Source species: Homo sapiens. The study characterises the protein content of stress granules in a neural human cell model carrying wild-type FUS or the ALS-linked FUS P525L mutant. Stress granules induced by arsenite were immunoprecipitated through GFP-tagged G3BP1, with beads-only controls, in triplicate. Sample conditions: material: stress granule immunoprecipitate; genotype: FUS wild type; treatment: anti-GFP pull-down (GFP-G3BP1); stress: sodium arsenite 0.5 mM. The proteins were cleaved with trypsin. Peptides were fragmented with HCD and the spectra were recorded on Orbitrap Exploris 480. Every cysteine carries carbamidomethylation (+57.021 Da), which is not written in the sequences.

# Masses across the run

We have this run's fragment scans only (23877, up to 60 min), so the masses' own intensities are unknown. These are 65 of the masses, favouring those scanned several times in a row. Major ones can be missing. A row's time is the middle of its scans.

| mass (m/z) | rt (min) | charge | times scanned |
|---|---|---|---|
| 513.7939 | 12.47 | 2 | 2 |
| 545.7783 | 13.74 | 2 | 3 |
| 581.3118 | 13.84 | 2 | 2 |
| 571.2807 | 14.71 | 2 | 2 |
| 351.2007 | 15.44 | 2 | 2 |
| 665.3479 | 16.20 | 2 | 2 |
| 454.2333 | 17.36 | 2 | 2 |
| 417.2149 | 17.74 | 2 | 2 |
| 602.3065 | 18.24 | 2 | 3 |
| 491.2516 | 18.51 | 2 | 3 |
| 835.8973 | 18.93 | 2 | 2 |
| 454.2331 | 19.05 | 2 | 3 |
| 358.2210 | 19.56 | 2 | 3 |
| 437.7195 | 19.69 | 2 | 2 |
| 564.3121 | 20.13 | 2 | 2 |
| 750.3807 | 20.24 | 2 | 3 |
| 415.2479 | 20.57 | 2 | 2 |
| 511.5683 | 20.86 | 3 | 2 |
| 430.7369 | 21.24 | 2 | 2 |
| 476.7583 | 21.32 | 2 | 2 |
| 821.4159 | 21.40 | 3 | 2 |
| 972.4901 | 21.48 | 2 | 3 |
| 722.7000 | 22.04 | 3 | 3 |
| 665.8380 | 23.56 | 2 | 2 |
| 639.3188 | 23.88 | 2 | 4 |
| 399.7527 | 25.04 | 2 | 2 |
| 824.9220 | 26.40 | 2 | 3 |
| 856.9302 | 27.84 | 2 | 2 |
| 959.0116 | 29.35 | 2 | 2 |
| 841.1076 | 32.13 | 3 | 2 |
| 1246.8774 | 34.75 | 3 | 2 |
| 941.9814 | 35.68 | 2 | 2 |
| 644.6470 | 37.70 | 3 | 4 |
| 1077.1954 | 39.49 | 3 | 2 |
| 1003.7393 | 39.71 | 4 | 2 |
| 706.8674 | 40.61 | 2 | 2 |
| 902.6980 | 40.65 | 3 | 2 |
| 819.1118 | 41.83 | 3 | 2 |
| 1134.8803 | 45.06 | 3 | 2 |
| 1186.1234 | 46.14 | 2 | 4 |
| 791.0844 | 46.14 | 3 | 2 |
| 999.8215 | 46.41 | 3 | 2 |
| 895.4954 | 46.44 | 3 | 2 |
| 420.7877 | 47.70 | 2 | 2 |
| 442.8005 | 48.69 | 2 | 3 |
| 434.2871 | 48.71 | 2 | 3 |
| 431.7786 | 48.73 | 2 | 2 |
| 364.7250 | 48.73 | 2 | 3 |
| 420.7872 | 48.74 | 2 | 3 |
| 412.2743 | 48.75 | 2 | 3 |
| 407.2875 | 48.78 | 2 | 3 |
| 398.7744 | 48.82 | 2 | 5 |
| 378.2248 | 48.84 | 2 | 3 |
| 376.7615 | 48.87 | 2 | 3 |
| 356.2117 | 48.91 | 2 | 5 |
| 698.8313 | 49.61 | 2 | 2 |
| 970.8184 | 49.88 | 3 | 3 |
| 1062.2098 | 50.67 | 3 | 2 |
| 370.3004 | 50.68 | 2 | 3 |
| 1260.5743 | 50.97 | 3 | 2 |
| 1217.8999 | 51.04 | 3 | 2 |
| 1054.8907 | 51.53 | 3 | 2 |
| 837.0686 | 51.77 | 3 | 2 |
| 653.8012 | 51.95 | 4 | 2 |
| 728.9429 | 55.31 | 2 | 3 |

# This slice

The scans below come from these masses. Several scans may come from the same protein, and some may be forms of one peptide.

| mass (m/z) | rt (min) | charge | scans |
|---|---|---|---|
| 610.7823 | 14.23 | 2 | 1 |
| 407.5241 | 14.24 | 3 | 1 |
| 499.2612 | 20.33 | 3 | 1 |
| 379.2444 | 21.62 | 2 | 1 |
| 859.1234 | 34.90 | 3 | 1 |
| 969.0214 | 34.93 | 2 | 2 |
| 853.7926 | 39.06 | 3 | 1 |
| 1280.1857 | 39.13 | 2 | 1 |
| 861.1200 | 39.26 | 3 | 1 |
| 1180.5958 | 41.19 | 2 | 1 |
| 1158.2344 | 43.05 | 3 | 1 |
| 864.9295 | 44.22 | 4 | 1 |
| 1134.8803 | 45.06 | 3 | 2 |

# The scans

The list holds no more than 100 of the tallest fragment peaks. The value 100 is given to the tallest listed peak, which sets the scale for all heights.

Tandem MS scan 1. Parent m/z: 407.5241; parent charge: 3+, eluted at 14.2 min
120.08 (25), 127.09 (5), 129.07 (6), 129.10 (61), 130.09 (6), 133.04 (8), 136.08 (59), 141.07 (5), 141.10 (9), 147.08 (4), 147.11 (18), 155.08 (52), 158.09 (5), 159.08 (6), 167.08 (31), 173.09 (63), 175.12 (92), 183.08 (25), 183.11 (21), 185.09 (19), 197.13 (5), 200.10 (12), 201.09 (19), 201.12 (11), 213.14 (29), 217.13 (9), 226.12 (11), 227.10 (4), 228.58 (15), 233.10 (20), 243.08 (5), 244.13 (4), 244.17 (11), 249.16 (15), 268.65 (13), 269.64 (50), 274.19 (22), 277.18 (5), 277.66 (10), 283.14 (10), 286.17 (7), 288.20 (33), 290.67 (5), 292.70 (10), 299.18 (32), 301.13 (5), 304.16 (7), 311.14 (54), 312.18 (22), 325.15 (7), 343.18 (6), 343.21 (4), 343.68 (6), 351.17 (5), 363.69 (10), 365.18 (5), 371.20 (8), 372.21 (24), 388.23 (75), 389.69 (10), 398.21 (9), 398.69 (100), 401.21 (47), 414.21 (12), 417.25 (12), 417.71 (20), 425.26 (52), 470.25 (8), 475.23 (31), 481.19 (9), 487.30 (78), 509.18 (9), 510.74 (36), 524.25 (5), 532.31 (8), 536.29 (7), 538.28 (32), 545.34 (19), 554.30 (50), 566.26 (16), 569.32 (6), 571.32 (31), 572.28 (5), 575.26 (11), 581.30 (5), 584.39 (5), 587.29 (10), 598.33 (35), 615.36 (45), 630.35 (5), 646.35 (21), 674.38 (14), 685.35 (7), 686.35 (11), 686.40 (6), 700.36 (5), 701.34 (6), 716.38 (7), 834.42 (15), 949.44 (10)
Proposed peptide: AEADCEKLER
Reliability: 99%
Also possible: none found
Source protein: Rac GTPase-activating protein 1 (RACGAP1, Q9H0H5)
Assignments:
immonium C(cam)	133.04
y1-NH3	158.09
a2	173.09
y1	175.12
b2-H2O	183.08
b2	201.09
a3	244.13
y2	304.16
y3	417.25
y6 2+	417.71
y7 2+	475.23
y8 2+	510.74
y4	545.34
y9-H2O 2+	566.26
y9 2+	575.26
y5	674.38
y6	834.42
y7	949.44

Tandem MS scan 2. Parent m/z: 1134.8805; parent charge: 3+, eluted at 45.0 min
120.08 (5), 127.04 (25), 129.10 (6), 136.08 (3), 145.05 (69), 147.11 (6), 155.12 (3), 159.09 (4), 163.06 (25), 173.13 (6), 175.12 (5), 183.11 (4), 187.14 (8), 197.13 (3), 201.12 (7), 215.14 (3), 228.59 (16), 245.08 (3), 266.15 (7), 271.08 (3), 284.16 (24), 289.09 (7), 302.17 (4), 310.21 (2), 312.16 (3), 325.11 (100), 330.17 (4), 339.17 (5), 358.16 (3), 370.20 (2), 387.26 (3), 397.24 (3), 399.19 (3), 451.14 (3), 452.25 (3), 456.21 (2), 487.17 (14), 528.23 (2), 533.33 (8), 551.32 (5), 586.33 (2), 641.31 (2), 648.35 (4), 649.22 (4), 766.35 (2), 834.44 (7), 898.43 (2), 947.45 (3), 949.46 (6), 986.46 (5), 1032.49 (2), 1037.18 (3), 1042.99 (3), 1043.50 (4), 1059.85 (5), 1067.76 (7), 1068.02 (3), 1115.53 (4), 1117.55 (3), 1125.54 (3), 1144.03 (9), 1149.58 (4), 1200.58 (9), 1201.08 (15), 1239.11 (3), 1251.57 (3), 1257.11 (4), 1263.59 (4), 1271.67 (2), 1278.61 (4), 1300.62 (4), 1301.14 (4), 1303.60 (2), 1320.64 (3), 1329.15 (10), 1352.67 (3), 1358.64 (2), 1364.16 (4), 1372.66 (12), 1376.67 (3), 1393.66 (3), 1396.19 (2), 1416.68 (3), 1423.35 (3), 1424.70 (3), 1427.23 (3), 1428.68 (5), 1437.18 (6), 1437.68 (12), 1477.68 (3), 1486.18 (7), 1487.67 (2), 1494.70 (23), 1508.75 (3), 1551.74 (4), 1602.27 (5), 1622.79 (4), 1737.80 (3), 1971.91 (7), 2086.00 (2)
Proposed peptide: LSTIDESGSILSDISFDKTDESLDWDSSLVK
Reliability: 99%
Also possible: none found
Source protein: Rac GTPase-activating protein 1 (RACGAP1, Q9H0H5)
Assignments:
immonium F	120.08
y1-H2O	129.10
y1	147.11
immonium W	159.09
a2	173.13
b2-H2O	183.11
b2	201.12
y4-NH3 2+	215.14
b3-H2O	284.16
b3	302.17
TID-H2O internal	312.16
TID internal	330.17
IDE internal	358.16
b4-H2O	397.24
y5	533.33
b6-H2O	641.31
y6	648.35
y7	834.44
y8	949.46
y17 2+	986.46
y18 2+	1042.99
y18 2+ isotope	1043.50
y20 2+	1144.03
y10	1149.58
y21 2+	1200.58
y21 2+ isotope	1201.08
y22 2+	1257.11
y11	1278.61
y23 2+	1300.62
y24-NH3 2+	1320.64
y24 2+	1329.15
y25-NH3 2+	1364.16
y25 2+	1372.66
y12	1393.66
y26-NH3 2+	1428.68
y26 2+	1437.18
y26 2+ isotope	1437.68
y13-NH3	1477.68
y27-NH3 2+	1486.18
y13	1494.70
y14	1622.79
y15	1737.80
y17	1971.91

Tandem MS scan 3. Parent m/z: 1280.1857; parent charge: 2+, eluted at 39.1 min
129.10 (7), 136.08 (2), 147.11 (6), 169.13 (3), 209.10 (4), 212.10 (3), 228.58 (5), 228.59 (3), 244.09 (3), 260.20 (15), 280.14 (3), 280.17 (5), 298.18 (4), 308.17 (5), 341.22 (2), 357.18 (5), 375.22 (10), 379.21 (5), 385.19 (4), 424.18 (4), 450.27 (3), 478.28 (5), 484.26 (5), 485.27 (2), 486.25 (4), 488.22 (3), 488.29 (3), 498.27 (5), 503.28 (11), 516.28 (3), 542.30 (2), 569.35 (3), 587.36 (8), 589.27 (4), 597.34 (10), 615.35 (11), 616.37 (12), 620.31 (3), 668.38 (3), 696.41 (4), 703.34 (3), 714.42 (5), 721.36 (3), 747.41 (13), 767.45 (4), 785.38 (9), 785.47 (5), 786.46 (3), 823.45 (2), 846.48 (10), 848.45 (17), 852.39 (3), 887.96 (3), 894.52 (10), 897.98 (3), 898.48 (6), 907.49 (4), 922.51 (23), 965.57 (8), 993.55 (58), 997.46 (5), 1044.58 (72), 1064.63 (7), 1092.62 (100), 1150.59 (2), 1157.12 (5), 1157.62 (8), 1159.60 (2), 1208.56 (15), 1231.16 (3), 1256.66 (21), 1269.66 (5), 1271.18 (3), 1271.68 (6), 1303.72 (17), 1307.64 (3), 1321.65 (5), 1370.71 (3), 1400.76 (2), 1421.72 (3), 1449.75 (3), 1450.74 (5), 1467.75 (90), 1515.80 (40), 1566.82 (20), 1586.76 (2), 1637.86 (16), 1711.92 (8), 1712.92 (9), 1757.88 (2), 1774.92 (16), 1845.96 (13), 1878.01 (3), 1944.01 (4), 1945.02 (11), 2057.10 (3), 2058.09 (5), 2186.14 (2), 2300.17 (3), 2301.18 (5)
Proposed peptide: VFGPTIVAHAVPNPDPVTMLQDIK
Reliability: 99%
Also possible: none found
Source protein: Rac GTPase-activating protein 1 (RACGAP1, Q9H0H5)
Assignments:
y1-H2O	129.10
y1	147.11
AH internal	209.10
PN internal	212.10
QD internal	244.09
y2	260.20
AHA internal	280.14
PVT-H2O internal	280.17
PVT internal	298.18
VAH internal	308.17
LQD internal	357.18
y3	375.22
VAHA internal	379.21
PNPD internal	424.18
b5-H2O	484.26
y4-H2O	485.27
y4-NH3	486.25
MLQD internal	488.22
y4	503.28
PVTML internal	542.30
a6	587.36
b6-H2O	597.34
b6	615.35
y5	616.37
PNPDPV internal	620.31
b7-H2O	696.41
b7	714.42
y6	747.41
b8-H2O	767.45
y7	848.45
y16 2+	887.96
a9	894.52
b18-H2O 2+	897.98
b18-NH3 2+	898.48
b9	922.51
b10	993.55
y9	1044.58
a11	1064.63
b11	1092.62
b22 2+	1150.59
y22 2+	1157.12
y22 2+ isotope	1157.62
y10	1159.60
y11	1256.66
precursor-H2O 2+	1271.18
precursor-NH3 2+	1271.68
b13	1303.72
y12	1370.71
b14	1400.76
y13-H2O	1449.75
y13-NH3	1450.74
y13	1467.75
b15	1515.80
y14	1566.82
y15	1637.86
b17	1711.92
b17 isotope	1712.92
y16-NH3	1757.88
y16	1774.92
y17	1845.96
b19	1944.01
y18	1945.02
b20	2057.10
b20 isotope	2058.09
b22	2300.17
b22 isotope	2301.18

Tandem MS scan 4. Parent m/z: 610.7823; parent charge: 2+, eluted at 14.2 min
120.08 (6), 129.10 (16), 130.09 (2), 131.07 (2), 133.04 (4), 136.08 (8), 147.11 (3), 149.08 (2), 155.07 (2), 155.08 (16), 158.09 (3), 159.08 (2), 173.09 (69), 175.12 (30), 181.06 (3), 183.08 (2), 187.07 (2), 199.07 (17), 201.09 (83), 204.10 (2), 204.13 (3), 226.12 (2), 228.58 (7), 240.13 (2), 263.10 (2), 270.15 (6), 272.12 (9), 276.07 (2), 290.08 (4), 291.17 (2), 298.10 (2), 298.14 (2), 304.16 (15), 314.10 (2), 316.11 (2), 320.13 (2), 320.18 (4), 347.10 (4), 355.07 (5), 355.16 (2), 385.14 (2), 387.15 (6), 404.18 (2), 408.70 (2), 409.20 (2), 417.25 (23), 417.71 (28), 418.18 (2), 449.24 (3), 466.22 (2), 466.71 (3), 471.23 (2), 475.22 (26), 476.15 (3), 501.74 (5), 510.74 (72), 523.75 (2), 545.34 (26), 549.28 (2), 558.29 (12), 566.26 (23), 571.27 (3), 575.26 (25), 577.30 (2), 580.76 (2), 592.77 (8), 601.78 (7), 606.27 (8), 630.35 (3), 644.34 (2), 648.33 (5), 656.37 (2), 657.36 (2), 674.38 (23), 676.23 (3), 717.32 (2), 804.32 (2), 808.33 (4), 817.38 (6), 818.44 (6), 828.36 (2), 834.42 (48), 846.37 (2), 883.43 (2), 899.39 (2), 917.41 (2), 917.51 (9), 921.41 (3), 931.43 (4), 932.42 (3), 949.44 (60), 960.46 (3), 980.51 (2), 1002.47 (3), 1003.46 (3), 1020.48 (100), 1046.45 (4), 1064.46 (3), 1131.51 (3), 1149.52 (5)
Same neutral mass as scan 1, at another charge and at about the same time. The peaks in common include scan 1's y4, y5, y6, y6 2+, y7, y7 2+, y8 2+ and y9 2+.
Proposed peptide: AEADCEKLER
Reliability: 99%
Also possible: none found
Source protein: Rac GTPase-activating protein 1 (RACGAP1, Q9H0H5)
Assignments:
immonium C(cam)	133.04
y1-NH3	158.09
AD-CO internal	159.08
a2	173.09
y1	175.12
b2-H2O	183.08
AD internal	187.07
b2	201.09
b3	272.12
DC internal	276.07
CE internal	290.08
EAD-H2O internal	298.10
y2	304.16
EAD internal	316.11
ADC internal	347.10
b4	387.15
y6-H2O 2+	408.70
y6-NH3 2+	409.20
y3	417.25
y6 2+	417.71
y7-H2O 2+	466.22
y7-NH3 2+	466.71
y7 2+	475.22
EADC internal	476.15
y8-H2O 2+	501.74
y8 2+	510.74
y4	545.34
y9-H2O 2+	566.26
y9 2+	575.26
precursor-H2O 2+	601.78
y5-H2O	656.37
y5-NH3	657.36
y5	674.38
b6	676.23
b7	804.32
y6-NH3	817.38
y6	834.42
b8-H2O	899.39
b8	917.41
y7-H2O	931.43
y7-NH3	932.42
y7	949.44
y8-H2O	1002.47
y8-NH3	1003.46
y8	1020.48
b9	1046.45
y9-H2O	1131.51
y9	1149.52

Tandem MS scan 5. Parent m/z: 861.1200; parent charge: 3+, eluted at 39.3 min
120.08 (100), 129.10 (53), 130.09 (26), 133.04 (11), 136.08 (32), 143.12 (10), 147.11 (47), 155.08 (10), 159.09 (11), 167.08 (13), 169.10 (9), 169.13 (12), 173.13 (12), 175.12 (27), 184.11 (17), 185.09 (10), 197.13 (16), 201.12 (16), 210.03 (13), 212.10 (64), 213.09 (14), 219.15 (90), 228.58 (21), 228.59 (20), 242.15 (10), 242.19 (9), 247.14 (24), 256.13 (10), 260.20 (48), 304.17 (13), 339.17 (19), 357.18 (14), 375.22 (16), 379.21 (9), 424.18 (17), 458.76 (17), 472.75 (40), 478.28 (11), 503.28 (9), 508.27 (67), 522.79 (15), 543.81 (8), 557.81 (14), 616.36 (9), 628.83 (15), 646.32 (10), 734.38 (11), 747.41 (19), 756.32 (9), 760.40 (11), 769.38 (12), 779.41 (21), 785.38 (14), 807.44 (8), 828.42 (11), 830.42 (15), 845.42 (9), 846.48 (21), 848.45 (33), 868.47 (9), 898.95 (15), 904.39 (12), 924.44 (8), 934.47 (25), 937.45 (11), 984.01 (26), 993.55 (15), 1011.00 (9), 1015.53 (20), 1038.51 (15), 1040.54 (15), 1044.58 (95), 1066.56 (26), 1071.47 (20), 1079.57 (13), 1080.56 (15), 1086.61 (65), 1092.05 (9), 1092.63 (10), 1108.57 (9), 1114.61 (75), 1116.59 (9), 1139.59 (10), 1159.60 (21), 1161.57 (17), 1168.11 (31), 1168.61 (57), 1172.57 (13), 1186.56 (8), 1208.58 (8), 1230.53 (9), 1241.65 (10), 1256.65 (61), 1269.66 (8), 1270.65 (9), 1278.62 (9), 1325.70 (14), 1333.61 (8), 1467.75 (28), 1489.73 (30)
Proposed peptide: not identified

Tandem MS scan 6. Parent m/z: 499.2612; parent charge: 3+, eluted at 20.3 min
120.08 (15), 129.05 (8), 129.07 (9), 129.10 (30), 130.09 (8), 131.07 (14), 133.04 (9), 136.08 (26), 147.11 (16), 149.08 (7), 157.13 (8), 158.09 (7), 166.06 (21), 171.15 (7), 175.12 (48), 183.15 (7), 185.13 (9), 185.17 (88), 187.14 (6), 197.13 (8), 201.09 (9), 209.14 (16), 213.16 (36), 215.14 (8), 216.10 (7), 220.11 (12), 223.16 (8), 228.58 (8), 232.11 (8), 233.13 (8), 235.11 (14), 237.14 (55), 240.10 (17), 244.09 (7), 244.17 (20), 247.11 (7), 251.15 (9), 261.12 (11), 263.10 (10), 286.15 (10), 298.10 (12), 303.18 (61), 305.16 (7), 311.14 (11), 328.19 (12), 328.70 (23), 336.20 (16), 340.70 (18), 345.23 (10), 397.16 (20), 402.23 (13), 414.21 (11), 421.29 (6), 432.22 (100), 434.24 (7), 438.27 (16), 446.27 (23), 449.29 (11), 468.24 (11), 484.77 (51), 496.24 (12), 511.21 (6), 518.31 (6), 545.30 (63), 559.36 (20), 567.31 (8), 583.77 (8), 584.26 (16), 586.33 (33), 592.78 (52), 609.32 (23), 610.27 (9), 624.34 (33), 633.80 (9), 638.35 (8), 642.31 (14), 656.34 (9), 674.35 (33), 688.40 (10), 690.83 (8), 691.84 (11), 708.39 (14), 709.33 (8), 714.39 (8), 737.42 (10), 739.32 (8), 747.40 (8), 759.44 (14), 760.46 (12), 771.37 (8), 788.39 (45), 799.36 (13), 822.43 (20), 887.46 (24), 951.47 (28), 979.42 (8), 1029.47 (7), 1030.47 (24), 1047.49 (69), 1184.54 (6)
Proposed peptide: IVVHCVNEIEQR
Reliability: 99%
Also possible: none found
Source protein: Rac GTPase-activating protein 1 (RACGAP1, Q9H0H5)
Assignments:
immonium C(cam)	133.04
y1-NH3	158.09
y1	175.12
a2	185.17
VH-CO internal	209.14
b2	213.16
NE-CO internal	216.10
VH internal	237.14
NE internal	244.09
y2-NH3	286.15
HC internal	298.10
y2	303.18
b5 2+	305.16
VVH internal	336.20
VHC internal	397.16
y3-H2O	414.21
a4	421.29
y3	432.22
b4	449.29
VVHC internal	496.24
HCVN internal	511.21
y4	545.30
y9-H2O 2+	583.77
y9-NH3 2+	584.26
y9 2+	592.78
b5	609.32
y10-NH3 2+	633.80
y10 2+	642.31
y5-H2O	656.34
y5	674.35
y11 2+	691.84
b6	708.39
y6-NH3	771.37
y6	788.39
b7	822.43
y7	887.46
b8	951.47
y8-H2O	1029.47
y8-NH3	1030.47
y8	1047.49
y9	1184.54

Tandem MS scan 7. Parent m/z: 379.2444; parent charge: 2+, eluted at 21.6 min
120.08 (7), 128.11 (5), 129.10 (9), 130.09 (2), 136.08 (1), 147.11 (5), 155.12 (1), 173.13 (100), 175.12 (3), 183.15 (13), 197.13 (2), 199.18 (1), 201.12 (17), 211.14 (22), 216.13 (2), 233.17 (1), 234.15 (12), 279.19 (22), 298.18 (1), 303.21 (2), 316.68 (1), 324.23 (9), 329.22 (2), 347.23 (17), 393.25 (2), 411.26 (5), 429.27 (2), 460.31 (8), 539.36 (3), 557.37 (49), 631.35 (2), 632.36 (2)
Proposed peptide: TVPLLSK
Reliability: 99%
Also possible: none found
Source protein: Rac GTPase-activating protein 1 (RACGAP1, Q9H0H5)
Assignments:
y1-H2O	129.10
y1-NH3	130.09
y1	147.11
a2	173.13
PL-CO internal	183.15
VP internal	197.13
b2	201.12
PL internal	211.14
y2-H2O	216.13
y2	234.15
y5 2+	279.19
b3	298.18
PLL internal	324.23
y3-H2O	329.22
y3	347.23
b4-H2O	393.25
b4	411.26
y4	460.31
y5-H2O	539.36
y5	557.37

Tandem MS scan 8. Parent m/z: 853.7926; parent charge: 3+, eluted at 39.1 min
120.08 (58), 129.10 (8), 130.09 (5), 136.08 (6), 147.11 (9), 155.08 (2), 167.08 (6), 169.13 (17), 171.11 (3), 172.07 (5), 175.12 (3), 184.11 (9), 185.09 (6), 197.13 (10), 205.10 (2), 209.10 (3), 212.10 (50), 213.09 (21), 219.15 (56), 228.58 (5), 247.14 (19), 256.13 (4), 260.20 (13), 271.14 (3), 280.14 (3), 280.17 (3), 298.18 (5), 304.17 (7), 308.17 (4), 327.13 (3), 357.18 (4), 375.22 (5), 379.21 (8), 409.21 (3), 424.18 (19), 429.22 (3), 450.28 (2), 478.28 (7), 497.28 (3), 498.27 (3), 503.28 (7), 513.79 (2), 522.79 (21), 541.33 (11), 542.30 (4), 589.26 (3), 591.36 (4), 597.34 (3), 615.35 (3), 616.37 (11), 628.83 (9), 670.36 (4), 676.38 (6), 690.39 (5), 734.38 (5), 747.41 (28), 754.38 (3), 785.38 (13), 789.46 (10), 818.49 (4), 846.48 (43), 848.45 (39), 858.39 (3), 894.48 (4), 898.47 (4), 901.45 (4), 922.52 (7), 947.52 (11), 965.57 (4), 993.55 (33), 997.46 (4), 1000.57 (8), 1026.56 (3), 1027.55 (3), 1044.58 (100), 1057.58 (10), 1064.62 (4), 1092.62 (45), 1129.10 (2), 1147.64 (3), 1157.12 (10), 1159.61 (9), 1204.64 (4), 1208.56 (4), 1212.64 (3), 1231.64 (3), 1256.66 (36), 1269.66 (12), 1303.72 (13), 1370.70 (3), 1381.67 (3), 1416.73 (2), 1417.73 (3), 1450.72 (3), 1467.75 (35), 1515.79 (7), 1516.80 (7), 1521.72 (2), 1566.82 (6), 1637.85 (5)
The same neutral mass as scan 3, at another charge and at about the same time. Recurring here: that scan's y9, y10, y11, y12, y13, y14, y15 and y22 2+.
Proposed peptide: VFGPTIVAHAVPNPDPVTMLQDIK
Reliability: 99%
Also possible: none found
Source protein: Rac GTPase-activating protein 1 (RACGAP1, Q9H0H5)
Assignments:
immonium F	120.08
y1-H2O	129.10
y1-NH3	130.09
y1	147.11
GP internal	155.08
VP-CO internal	169.13
VA internal	171.11
PN-CO internal	184.11
PD-CO internal	185.09
VP internal	197.13
FG internal	205.10
AH internal	209.10
PN internal	212.10
PD internal	213.09
a2	219.15
b2	247.14
GPT internal	256.13
y2	260.20
AHA internal	280.14
PVT-H2O internal	280.17
PVT internal	298.18
b3	304.17
VAH internal	308.17
NPD internal	327.13
LQD internal	357.18
y3	375.22
VAHA internal	379.21
PDPV internal	409.21
PNPD internal	424.18
PVTM internal	429.22
b10 2+	497.28
y4	503.28
y9-H2O 2+	513.79
y9 2+	522.79
PVTML internal	542.30
b6-H2O	597.34
b6	615.35
y5	616.37
y11 2+	628.83
PVTMLQ internal	670.36
y13 2+	734.38
y6	747.41
y7	848.45
b18-NH3 2+	898.47
b9	922.52
y8	947.52
b10	993.55
y9-H2O	1026.56
y9-NH3	1027.55
y9	1044.58
a11	1064.62
b11	1092.62
y22 2+	1157.12
y10	1159.61
y11	1256.66
b13	1303.72
y12	1370.70
y13-NH3	1450.72
y13	1467.75
b15	1515.79
b15 isotope	1516.80
y14	1566.82
y15	1637.85

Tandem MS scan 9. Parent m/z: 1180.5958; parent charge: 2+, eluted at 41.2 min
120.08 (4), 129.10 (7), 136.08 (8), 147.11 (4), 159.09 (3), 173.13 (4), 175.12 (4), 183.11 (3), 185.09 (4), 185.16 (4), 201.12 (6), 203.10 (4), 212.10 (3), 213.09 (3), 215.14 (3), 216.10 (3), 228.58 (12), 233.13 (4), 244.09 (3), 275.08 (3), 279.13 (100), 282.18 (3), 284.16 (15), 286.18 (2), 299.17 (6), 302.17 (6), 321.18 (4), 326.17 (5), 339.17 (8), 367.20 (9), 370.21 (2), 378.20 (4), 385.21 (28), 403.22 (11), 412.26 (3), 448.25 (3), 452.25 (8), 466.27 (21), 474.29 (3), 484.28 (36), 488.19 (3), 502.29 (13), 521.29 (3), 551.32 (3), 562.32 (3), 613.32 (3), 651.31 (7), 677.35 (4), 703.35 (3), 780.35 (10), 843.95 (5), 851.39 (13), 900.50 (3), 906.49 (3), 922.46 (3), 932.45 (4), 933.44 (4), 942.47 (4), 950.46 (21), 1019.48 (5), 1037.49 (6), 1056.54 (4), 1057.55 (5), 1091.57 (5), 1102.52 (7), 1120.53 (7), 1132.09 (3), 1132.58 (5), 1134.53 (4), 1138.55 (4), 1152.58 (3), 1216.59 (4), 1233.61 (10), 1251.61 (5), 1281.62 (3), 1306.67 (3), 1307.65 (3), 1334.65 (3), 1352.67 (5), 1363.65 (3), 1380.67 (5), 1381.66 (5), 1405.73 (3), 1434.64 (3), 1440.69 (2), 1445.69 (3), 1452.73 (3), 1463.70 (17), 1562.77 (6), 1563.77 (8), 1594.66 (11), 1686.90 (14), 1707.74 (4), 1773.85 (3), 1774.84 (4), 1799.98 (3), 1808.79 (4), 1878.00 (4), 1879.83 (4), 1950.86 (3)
Proposed peptide: TTVTVPNDGGPIEAVSTIETVPY
Reliability: 90%
Also possible: none found
Source protein: Rac GTPase-activating protein 1 (RACGAP1, Q9H0H5)
Assignments:
immonium Y	136.08
b2-H2O	185.09
b2	203.10
GGP internal	212.10
y2	279.13
b3-H2O	284.16
b3	302.17
y3	378.20
b4-H2O	385.21
b4	403.22
a5	474.29
b5-H2O	484.28
b5	502.29
b12	1152.58
b14-H2O	1334.65
b14	1352.67

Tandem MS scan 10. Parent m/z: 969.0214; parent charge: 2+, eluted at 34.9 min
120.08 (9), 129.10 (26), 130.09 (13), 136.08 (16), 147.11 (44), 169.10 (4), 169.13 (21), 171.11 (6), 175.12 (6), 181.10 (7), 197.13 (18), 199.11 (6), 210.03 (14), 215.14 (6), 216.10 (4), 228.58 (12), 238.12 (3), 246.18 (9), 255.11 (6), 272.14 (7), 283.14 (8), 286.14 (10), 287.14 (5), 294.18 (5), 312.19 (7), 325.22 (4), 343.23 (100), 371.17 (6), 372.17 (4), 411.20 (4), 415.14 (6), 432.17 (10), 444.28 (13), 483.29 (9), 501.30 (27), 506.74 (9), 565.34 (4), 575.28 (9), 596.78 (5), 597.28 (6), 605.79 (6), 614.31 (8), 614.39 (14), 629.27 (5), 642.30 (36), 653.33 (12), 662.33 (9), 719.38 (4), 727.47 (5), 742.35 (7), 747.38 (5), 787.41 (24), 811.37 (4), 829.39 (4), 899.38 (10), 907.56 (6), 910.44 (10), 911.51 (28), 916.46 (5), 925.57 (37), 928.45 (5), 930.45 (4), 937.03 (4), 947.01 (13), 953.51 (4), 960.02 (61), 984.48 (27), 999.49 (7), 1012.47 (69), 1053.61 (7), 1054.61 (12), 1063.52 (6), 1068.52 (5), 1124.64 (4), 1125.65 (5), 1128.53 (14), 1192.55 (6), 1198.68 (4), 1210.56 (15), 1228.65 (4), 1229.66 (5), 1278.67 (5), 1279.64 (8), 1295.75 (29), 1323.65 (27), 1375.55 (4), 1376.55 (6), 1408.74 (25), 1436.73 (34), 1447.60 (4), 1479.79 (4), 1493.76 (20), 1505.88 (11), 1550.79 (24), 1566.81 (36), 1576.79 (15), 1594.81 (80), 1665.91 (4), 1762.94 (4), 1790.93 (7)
Proposed peptide: DRCPLPCIPTLIGTPVK
Reliability: 99%
Also possible: none found
Source protein: Rac GTPase-activating protein 1 (RACGAP1, Q9H0H5)
Assignments:
y1-H2O	129.10
y1-NH3	130.09
y1	147.11
PV-CO internal	169.13
IG internal	171.11
PT-H2O internal	181.10
PV internal	197.13
PT internal	199.11
TL internal	215.14
y2	246.18
b2-NH3	255.11
b2	272.14
IPT-H2O internal	294.18
IPT internal	312.19
y3-H2O	325.22
y3	343.23
CPL internal	371.17
b3-NH3	415.14
b3	432.17
y4	444.28
y5-H2O	483.29
y5	501.30
b8 2+	506.74
b10-H2O 2+	596.78
b10-NH3 2+	597.28
b10 2+	605.79
a5	614.31
y6	614.39
b5	642.30
b11-H2O 2+	653.33
b11 2+	662.33
y7	727.47
b13 2+	747.38
y9-H2O	907.56
y16 2+	911.51
y9	925.57
precursor-H2O 2+	960.02
a8	984.48
b8	1012.47
b10-H2O	1192.55
y11	1198.68
b10	1210.56
y12	1295.75
b11	1323.65
a12	1408.74
b12	1436.73
b13	1493.76
y14	1505.88
a14	1566.81
b14-H2O	1576.79
b14	1594.81
y15	1665.91
a16	1762.94
b16	1790.93

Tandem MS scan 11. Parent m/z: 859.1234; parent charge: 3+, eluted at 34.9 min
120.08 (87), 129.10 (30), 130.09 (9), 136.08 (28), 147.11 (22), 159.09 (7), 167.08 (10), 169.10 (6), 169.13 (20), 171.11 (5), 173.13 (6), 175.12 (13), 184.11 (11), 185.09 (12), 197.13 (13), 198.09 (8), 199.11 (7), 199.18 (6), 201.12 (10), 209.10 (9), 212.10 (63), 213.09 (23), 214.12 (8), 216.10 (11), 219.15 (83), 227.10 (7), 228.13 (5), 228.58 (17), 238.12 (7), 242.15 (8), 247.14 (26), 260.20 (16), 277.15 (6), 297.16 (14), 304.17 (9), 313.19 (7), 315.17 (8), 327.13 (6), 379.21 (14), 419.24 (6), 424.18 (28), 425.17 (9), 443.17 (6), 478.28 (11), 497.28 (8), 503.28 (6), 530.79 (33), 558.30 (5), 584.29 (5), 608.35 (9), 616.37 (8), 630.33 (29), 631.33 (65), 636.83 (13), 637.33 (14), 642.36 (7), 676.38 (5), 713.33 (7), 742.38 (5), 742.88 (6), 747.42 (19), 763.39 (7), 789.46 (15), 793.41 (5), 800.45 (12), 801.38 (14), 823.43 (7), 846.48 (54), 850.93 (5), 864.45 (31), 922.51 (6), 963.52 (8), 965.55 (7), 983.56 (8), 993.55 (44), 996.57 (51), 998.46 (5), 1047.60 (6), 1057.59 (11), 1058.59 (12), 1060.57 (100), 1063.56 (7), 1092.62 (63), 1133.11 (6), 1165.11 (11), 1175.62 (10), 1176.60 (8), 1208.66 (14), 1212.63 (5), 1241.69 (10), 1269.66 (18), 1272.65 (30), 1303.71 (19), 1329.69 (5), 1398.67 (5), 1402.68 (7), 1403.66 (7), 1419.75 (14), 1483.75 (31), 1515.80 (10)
Compared with scan 3, this peptide measures about 15.99 Da heavier. Recurring here: scan 3's b10, b11, b13, b15, y1, y2, y4 and y5. Moved by the same mass: scan 3's y6 to 763.39, y7 to 864.45, y9 to 1060.57, y11 to 1272.65, y13 to 1483.75.
Proposed peptide: VFGPTIVAHAVPNPDPVTM(+15.99)LQDIK
Reliability: 99%
Also possible: none found
Source protein: Rac GTPase-activating protein 1 (RACGAP1, Q9H0H5)
Assignments:
immonium F	120.08
y1-H2O	129.10
y1-NH3	130.09
y1	147.11
VP-CO internal	169.13
VA internal	171.11
VT-CO internal	173.13
PN-CO internal	184.11
PD-CO internal	185.09
VP internal	197.13
PT internal	199.11
VT internal	201.12
AH internal	209.10
PN internal	212.10
PD internal	213.09
a2	219.15
LQ internal	242.15
b2	247.14
y2	260.20
b3	304.17
NPD internal	327.13
VAHA internal	379.21
PNPD internal	424.18
b10 2+	497.28
y4	503.28
y9 2+	530.79
PVTM(+15.99)L internal	558.30
y5	616.37
y11 2+	636.83
y11 2+ isotope	637.33
y13 2+	742.38
y13 2+ isotope	742.88
y6	763.39
y7-CH4SO	800.45
y7	864.45
b9	922.51
y8	963.52
a10	965.55
b10	993.55
y9-CH4SO	996.57
y9	1060.57
b11	1092.62
y22-CH4SO 2+	1133.11
y22 2+	1165.11
y11-CH4SO	1208.66
y11	1272.65
b13	1303.71
y13-CH4SO	1419.75
y13	1483.75
b15	1515.80

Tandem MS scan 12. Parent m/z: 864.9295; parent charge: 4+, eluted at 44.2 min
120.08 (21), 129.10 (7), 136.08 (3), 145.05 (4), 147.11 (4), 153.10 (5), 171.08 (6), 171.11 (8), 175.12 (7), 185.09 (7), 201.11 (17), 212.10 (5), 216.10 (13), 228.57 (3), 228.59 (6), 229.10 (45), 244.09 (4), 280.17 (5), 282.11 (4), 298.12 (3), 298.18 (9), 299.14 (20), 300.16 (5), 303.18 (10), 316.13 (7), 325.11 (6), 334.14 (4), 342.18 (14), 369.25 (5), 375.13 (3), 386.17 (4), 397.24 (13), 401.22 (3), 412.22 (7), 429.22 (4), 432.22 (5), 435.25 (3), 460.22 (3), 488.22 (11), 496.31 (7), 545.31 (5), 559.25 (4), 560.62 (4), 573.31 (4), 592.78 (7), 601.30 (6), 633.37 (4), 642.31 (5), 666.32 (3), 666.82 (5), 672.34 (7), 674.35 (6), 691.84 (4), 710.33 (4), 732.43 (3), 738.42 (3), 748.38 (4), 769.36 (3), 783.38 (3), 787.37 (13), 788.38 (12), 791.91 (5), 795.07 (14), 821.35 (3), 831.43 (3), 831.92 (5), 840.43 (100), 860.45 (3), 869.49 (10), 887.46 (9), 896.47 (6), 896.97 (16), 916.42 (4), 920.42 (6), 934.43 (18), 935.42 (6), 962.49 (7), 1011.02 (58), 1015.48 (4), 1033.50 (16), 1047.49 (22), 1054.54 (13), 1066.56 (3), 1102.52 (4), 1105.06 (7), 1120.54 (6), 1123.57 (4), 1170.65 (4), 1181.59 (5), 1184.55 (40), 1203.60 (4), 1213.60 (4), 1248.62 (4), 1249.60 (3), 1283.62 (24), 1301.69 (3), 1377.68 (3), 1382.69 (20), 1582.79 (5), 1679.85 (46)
Compared with scan 6, the neutral mass is about 1960.93 Da heavier. The peaks in common include scan 6's y5, y6, y7, y8, y9, y9 2+, y10 2+ and y11 2+.
Proposed peptide: IGEGMLADFVSQTSPMIPSIVVHCVNEIEQR
Reliability: 99%
Also possible: none found
Source protein: Rac GTPase-activating protein 1 (RACGAP1, Q9H0H5)
Assignments:
immonium F	120.08
b2-H2O	153.10
b2	171.11
y1	175.12
SP internal	185.09
PM-CO internal	201.11
SQ internal	216.10
PM internal	229.10
NE internal	244.09
IPS-H2O internal	280.17
SPM-H2O internal	298.12
IPS internal	298.18
b3	300.16
y2	303.18
SPM internal	316.13
ADF internal	334.14
PMI internal	342.18
GEGM internal	375.13
PSIV internal	397.24
SPMI internal	429.22
y3	432.22
a5	460.22
b5	488.22
PSIVV internal	496.31
y4	545.31
y14 3+	560.62
a6	573.31
y9 2+	592.78
b6	601.30
PSIVVH internal	633.37
y10 2+	642.31
b7	672.34
y5	674.35
y11 2+	691.84
y12 2+	748.38
b8-H2O	769.36
b8	787.37
y6	788.38
y13 2+	791.91
y14-H2O 2+	831.43
y14-NH3 2+	831.92
y14 2+	840.43
y7	887.46
y15 2+	896.97
b9-H2O	916.42
b9	934.43
y16 2+	962.49
y17 2+	1011.02
b10-H2O	1015.48
b10	1033.50
y8	1047.49
y18 2+	1054.54
b11-H2O	1102.52
y19 2+	1105.06
b11	1120.54
y9	1184.55
y21-H2O 2+	1203.60
y10	1283.62
y11	1382.69
y13	1582.79
y14	1679.85
Probable second peptide in the scan: VIHDNFGIVEGLMTTVHAITATQK (3+, m/z 865.79): y1 147.11, y7 732.43, b7 783.38, y8 869.49, b8 896.47, y11 1170.65, b11 1181.59, y12 1301.69

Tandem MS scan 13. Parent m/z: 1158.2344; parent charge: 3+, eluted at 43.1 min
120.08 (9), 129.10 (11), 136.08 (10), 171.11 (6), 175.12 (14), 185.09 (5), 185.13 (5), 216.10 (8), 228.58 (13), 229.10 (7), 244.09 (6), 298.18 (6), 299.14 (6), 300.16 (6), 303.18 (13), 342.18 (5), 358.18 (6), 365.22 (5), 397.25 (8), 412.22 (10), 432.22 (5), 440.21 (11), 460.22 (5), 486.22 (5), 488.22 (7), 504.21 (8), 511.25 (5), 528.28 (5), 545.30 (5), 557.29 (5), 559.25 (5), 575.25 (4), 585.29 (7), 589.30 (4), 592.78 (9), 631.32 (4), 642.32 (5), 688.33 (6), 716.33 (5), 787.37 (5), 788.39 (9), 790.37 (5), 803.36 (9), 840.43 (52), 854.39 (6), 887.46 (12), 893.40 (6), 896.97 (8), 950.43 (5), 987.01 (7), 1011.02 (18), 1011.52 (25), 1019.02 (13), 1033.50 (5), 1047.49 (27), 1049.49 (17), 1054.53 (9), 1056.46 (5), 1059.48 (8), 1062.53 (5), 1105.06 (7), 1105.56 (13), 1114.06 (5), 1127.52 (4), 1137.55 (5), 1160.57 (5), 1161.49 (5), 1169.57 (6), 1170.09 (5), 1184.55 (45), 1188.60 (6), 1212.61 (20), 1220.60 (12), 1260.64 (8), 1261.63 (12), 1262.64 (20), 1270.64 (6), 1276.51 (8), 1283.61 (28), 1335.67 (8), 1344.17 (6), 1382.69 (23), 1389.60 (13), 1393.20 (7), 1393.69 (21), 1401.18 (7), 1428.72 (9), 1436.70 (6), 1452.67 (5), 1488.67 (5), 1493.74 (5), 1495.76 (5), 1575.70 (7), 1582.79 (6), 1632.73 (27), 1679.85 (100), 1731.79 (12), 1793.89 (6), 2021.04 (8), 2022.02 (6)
Relative to scan 12, the neutral mass is about 15.99 Da heavier. Recurring here: scan 12's y11, y13, y14, y14 2+, y15 2+, y17 2+, y18 2+ and y19 2+. Moved by the same mass: scan 12's b5 to 504.21, b7 to 688.33, b8 to 803.36, b9 to 950.43, b10 to 1049.49.
Proposed peptide: IGEGM(+15.99)LADFVSQTSPMIPSIVVHCVNEIEQR
Reliability: 99%
Also possible: none found
Source protein: Rac GTPase-activating protein 1 (RACGAP1, Q9H0H5)
Assignments:
immonium F	120.08
b2	171.11
y1	175.12
SP internal	185.09
LA internal	185.13
SQ internal	216.10
PM internal	229.10
NE internal	244.09
IPS internal	298.18
b3	300.16
y2	303.18
PMI internal	342.18
PSIV internal	397.25
y3	432.22
b5-CH4SO	440.21
NEIE internal	486.22
b5	504.21
y4-NH3	528.28
y4	545.30
y9 2+	592.78
y10 2+	642.32
b7	688.33
y6	788.39
b8	803.36
y14 2+	840.43
y7	887.46
y15 2+	896.97
b9	950.43
y17 2+	1011.02
y17 2+ isotope	1011.52
y8	1047.49
b10	1049.49
y18 2+	1054.53
y19 2+	1105.06
y19 2+ isotope	1105.56
y20-NH3 2+	1160.57
y9	1184.55
y21 2+	1212.61
y10	1283.61
y23 2+	1335.67
y11	1382.69
y25 2+	1428.72
b14	1452.67
y12	1495.76
y13	1582.79
y14	1679.85
y17	2021.04

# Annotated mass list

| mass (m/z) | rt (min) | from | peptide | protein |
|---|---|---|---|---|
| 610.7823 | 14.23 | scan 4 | AEADCEKLER | RACGAP1 |
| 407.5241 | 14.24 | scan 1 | AEADCEKLER | RACGAP1 |
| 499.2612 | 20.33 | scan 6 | IVVHCVNEIEQR | RACGAP1 |
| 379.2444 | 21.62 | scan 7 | TVPLLSK | RACGAP1 |
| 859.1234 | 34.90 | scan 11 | VFGPTIVAHAVPNPDPVTM(+15.99)LQDIK | RACGAP1 |
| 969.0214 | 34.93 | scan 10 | DRCPLPCIPTLIGTPVK | RACGAP1 |
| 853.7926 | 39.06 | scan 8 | VFGPTIVAHAVPNPDPVTMLQDIK | RACGAP1 |
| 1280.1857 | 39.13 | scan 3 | VFGPTIVAHAVPNPDPVTMLQDIK | RACGAP1 |
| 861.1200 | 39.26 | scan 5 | unlabelled | - |
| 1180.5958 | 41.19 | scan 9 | TTVTVPNDGGPIEAVSTIETVPY | RACGAP1 |
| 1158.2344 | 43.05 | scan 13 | IGEGM(+15.99)LADFVSQTSPMIPSIVVHCVNEIEQR | RACGAP1 |
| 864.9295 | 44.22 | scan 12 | IGEGMLADFVSQTSPMIPSIVVHCVNEIEQR | RACGAP1 |
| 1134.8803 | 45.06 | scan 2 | LSTIDESGSILSDISFDKTDESLDWDSSLVK | RACGAP1 |

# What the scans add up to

- Scans 1, 2, 3, 4, 6, 7, 8, 9, 10, 11, 12 and 13: 8 peptides of Rac GTPase-activating protein 1 (RACGAP1, Q9H0H5). These scans cover residues 89-98, 143-173, 219-241, 329-376, 405-411 and 499-522 of its 632 residues.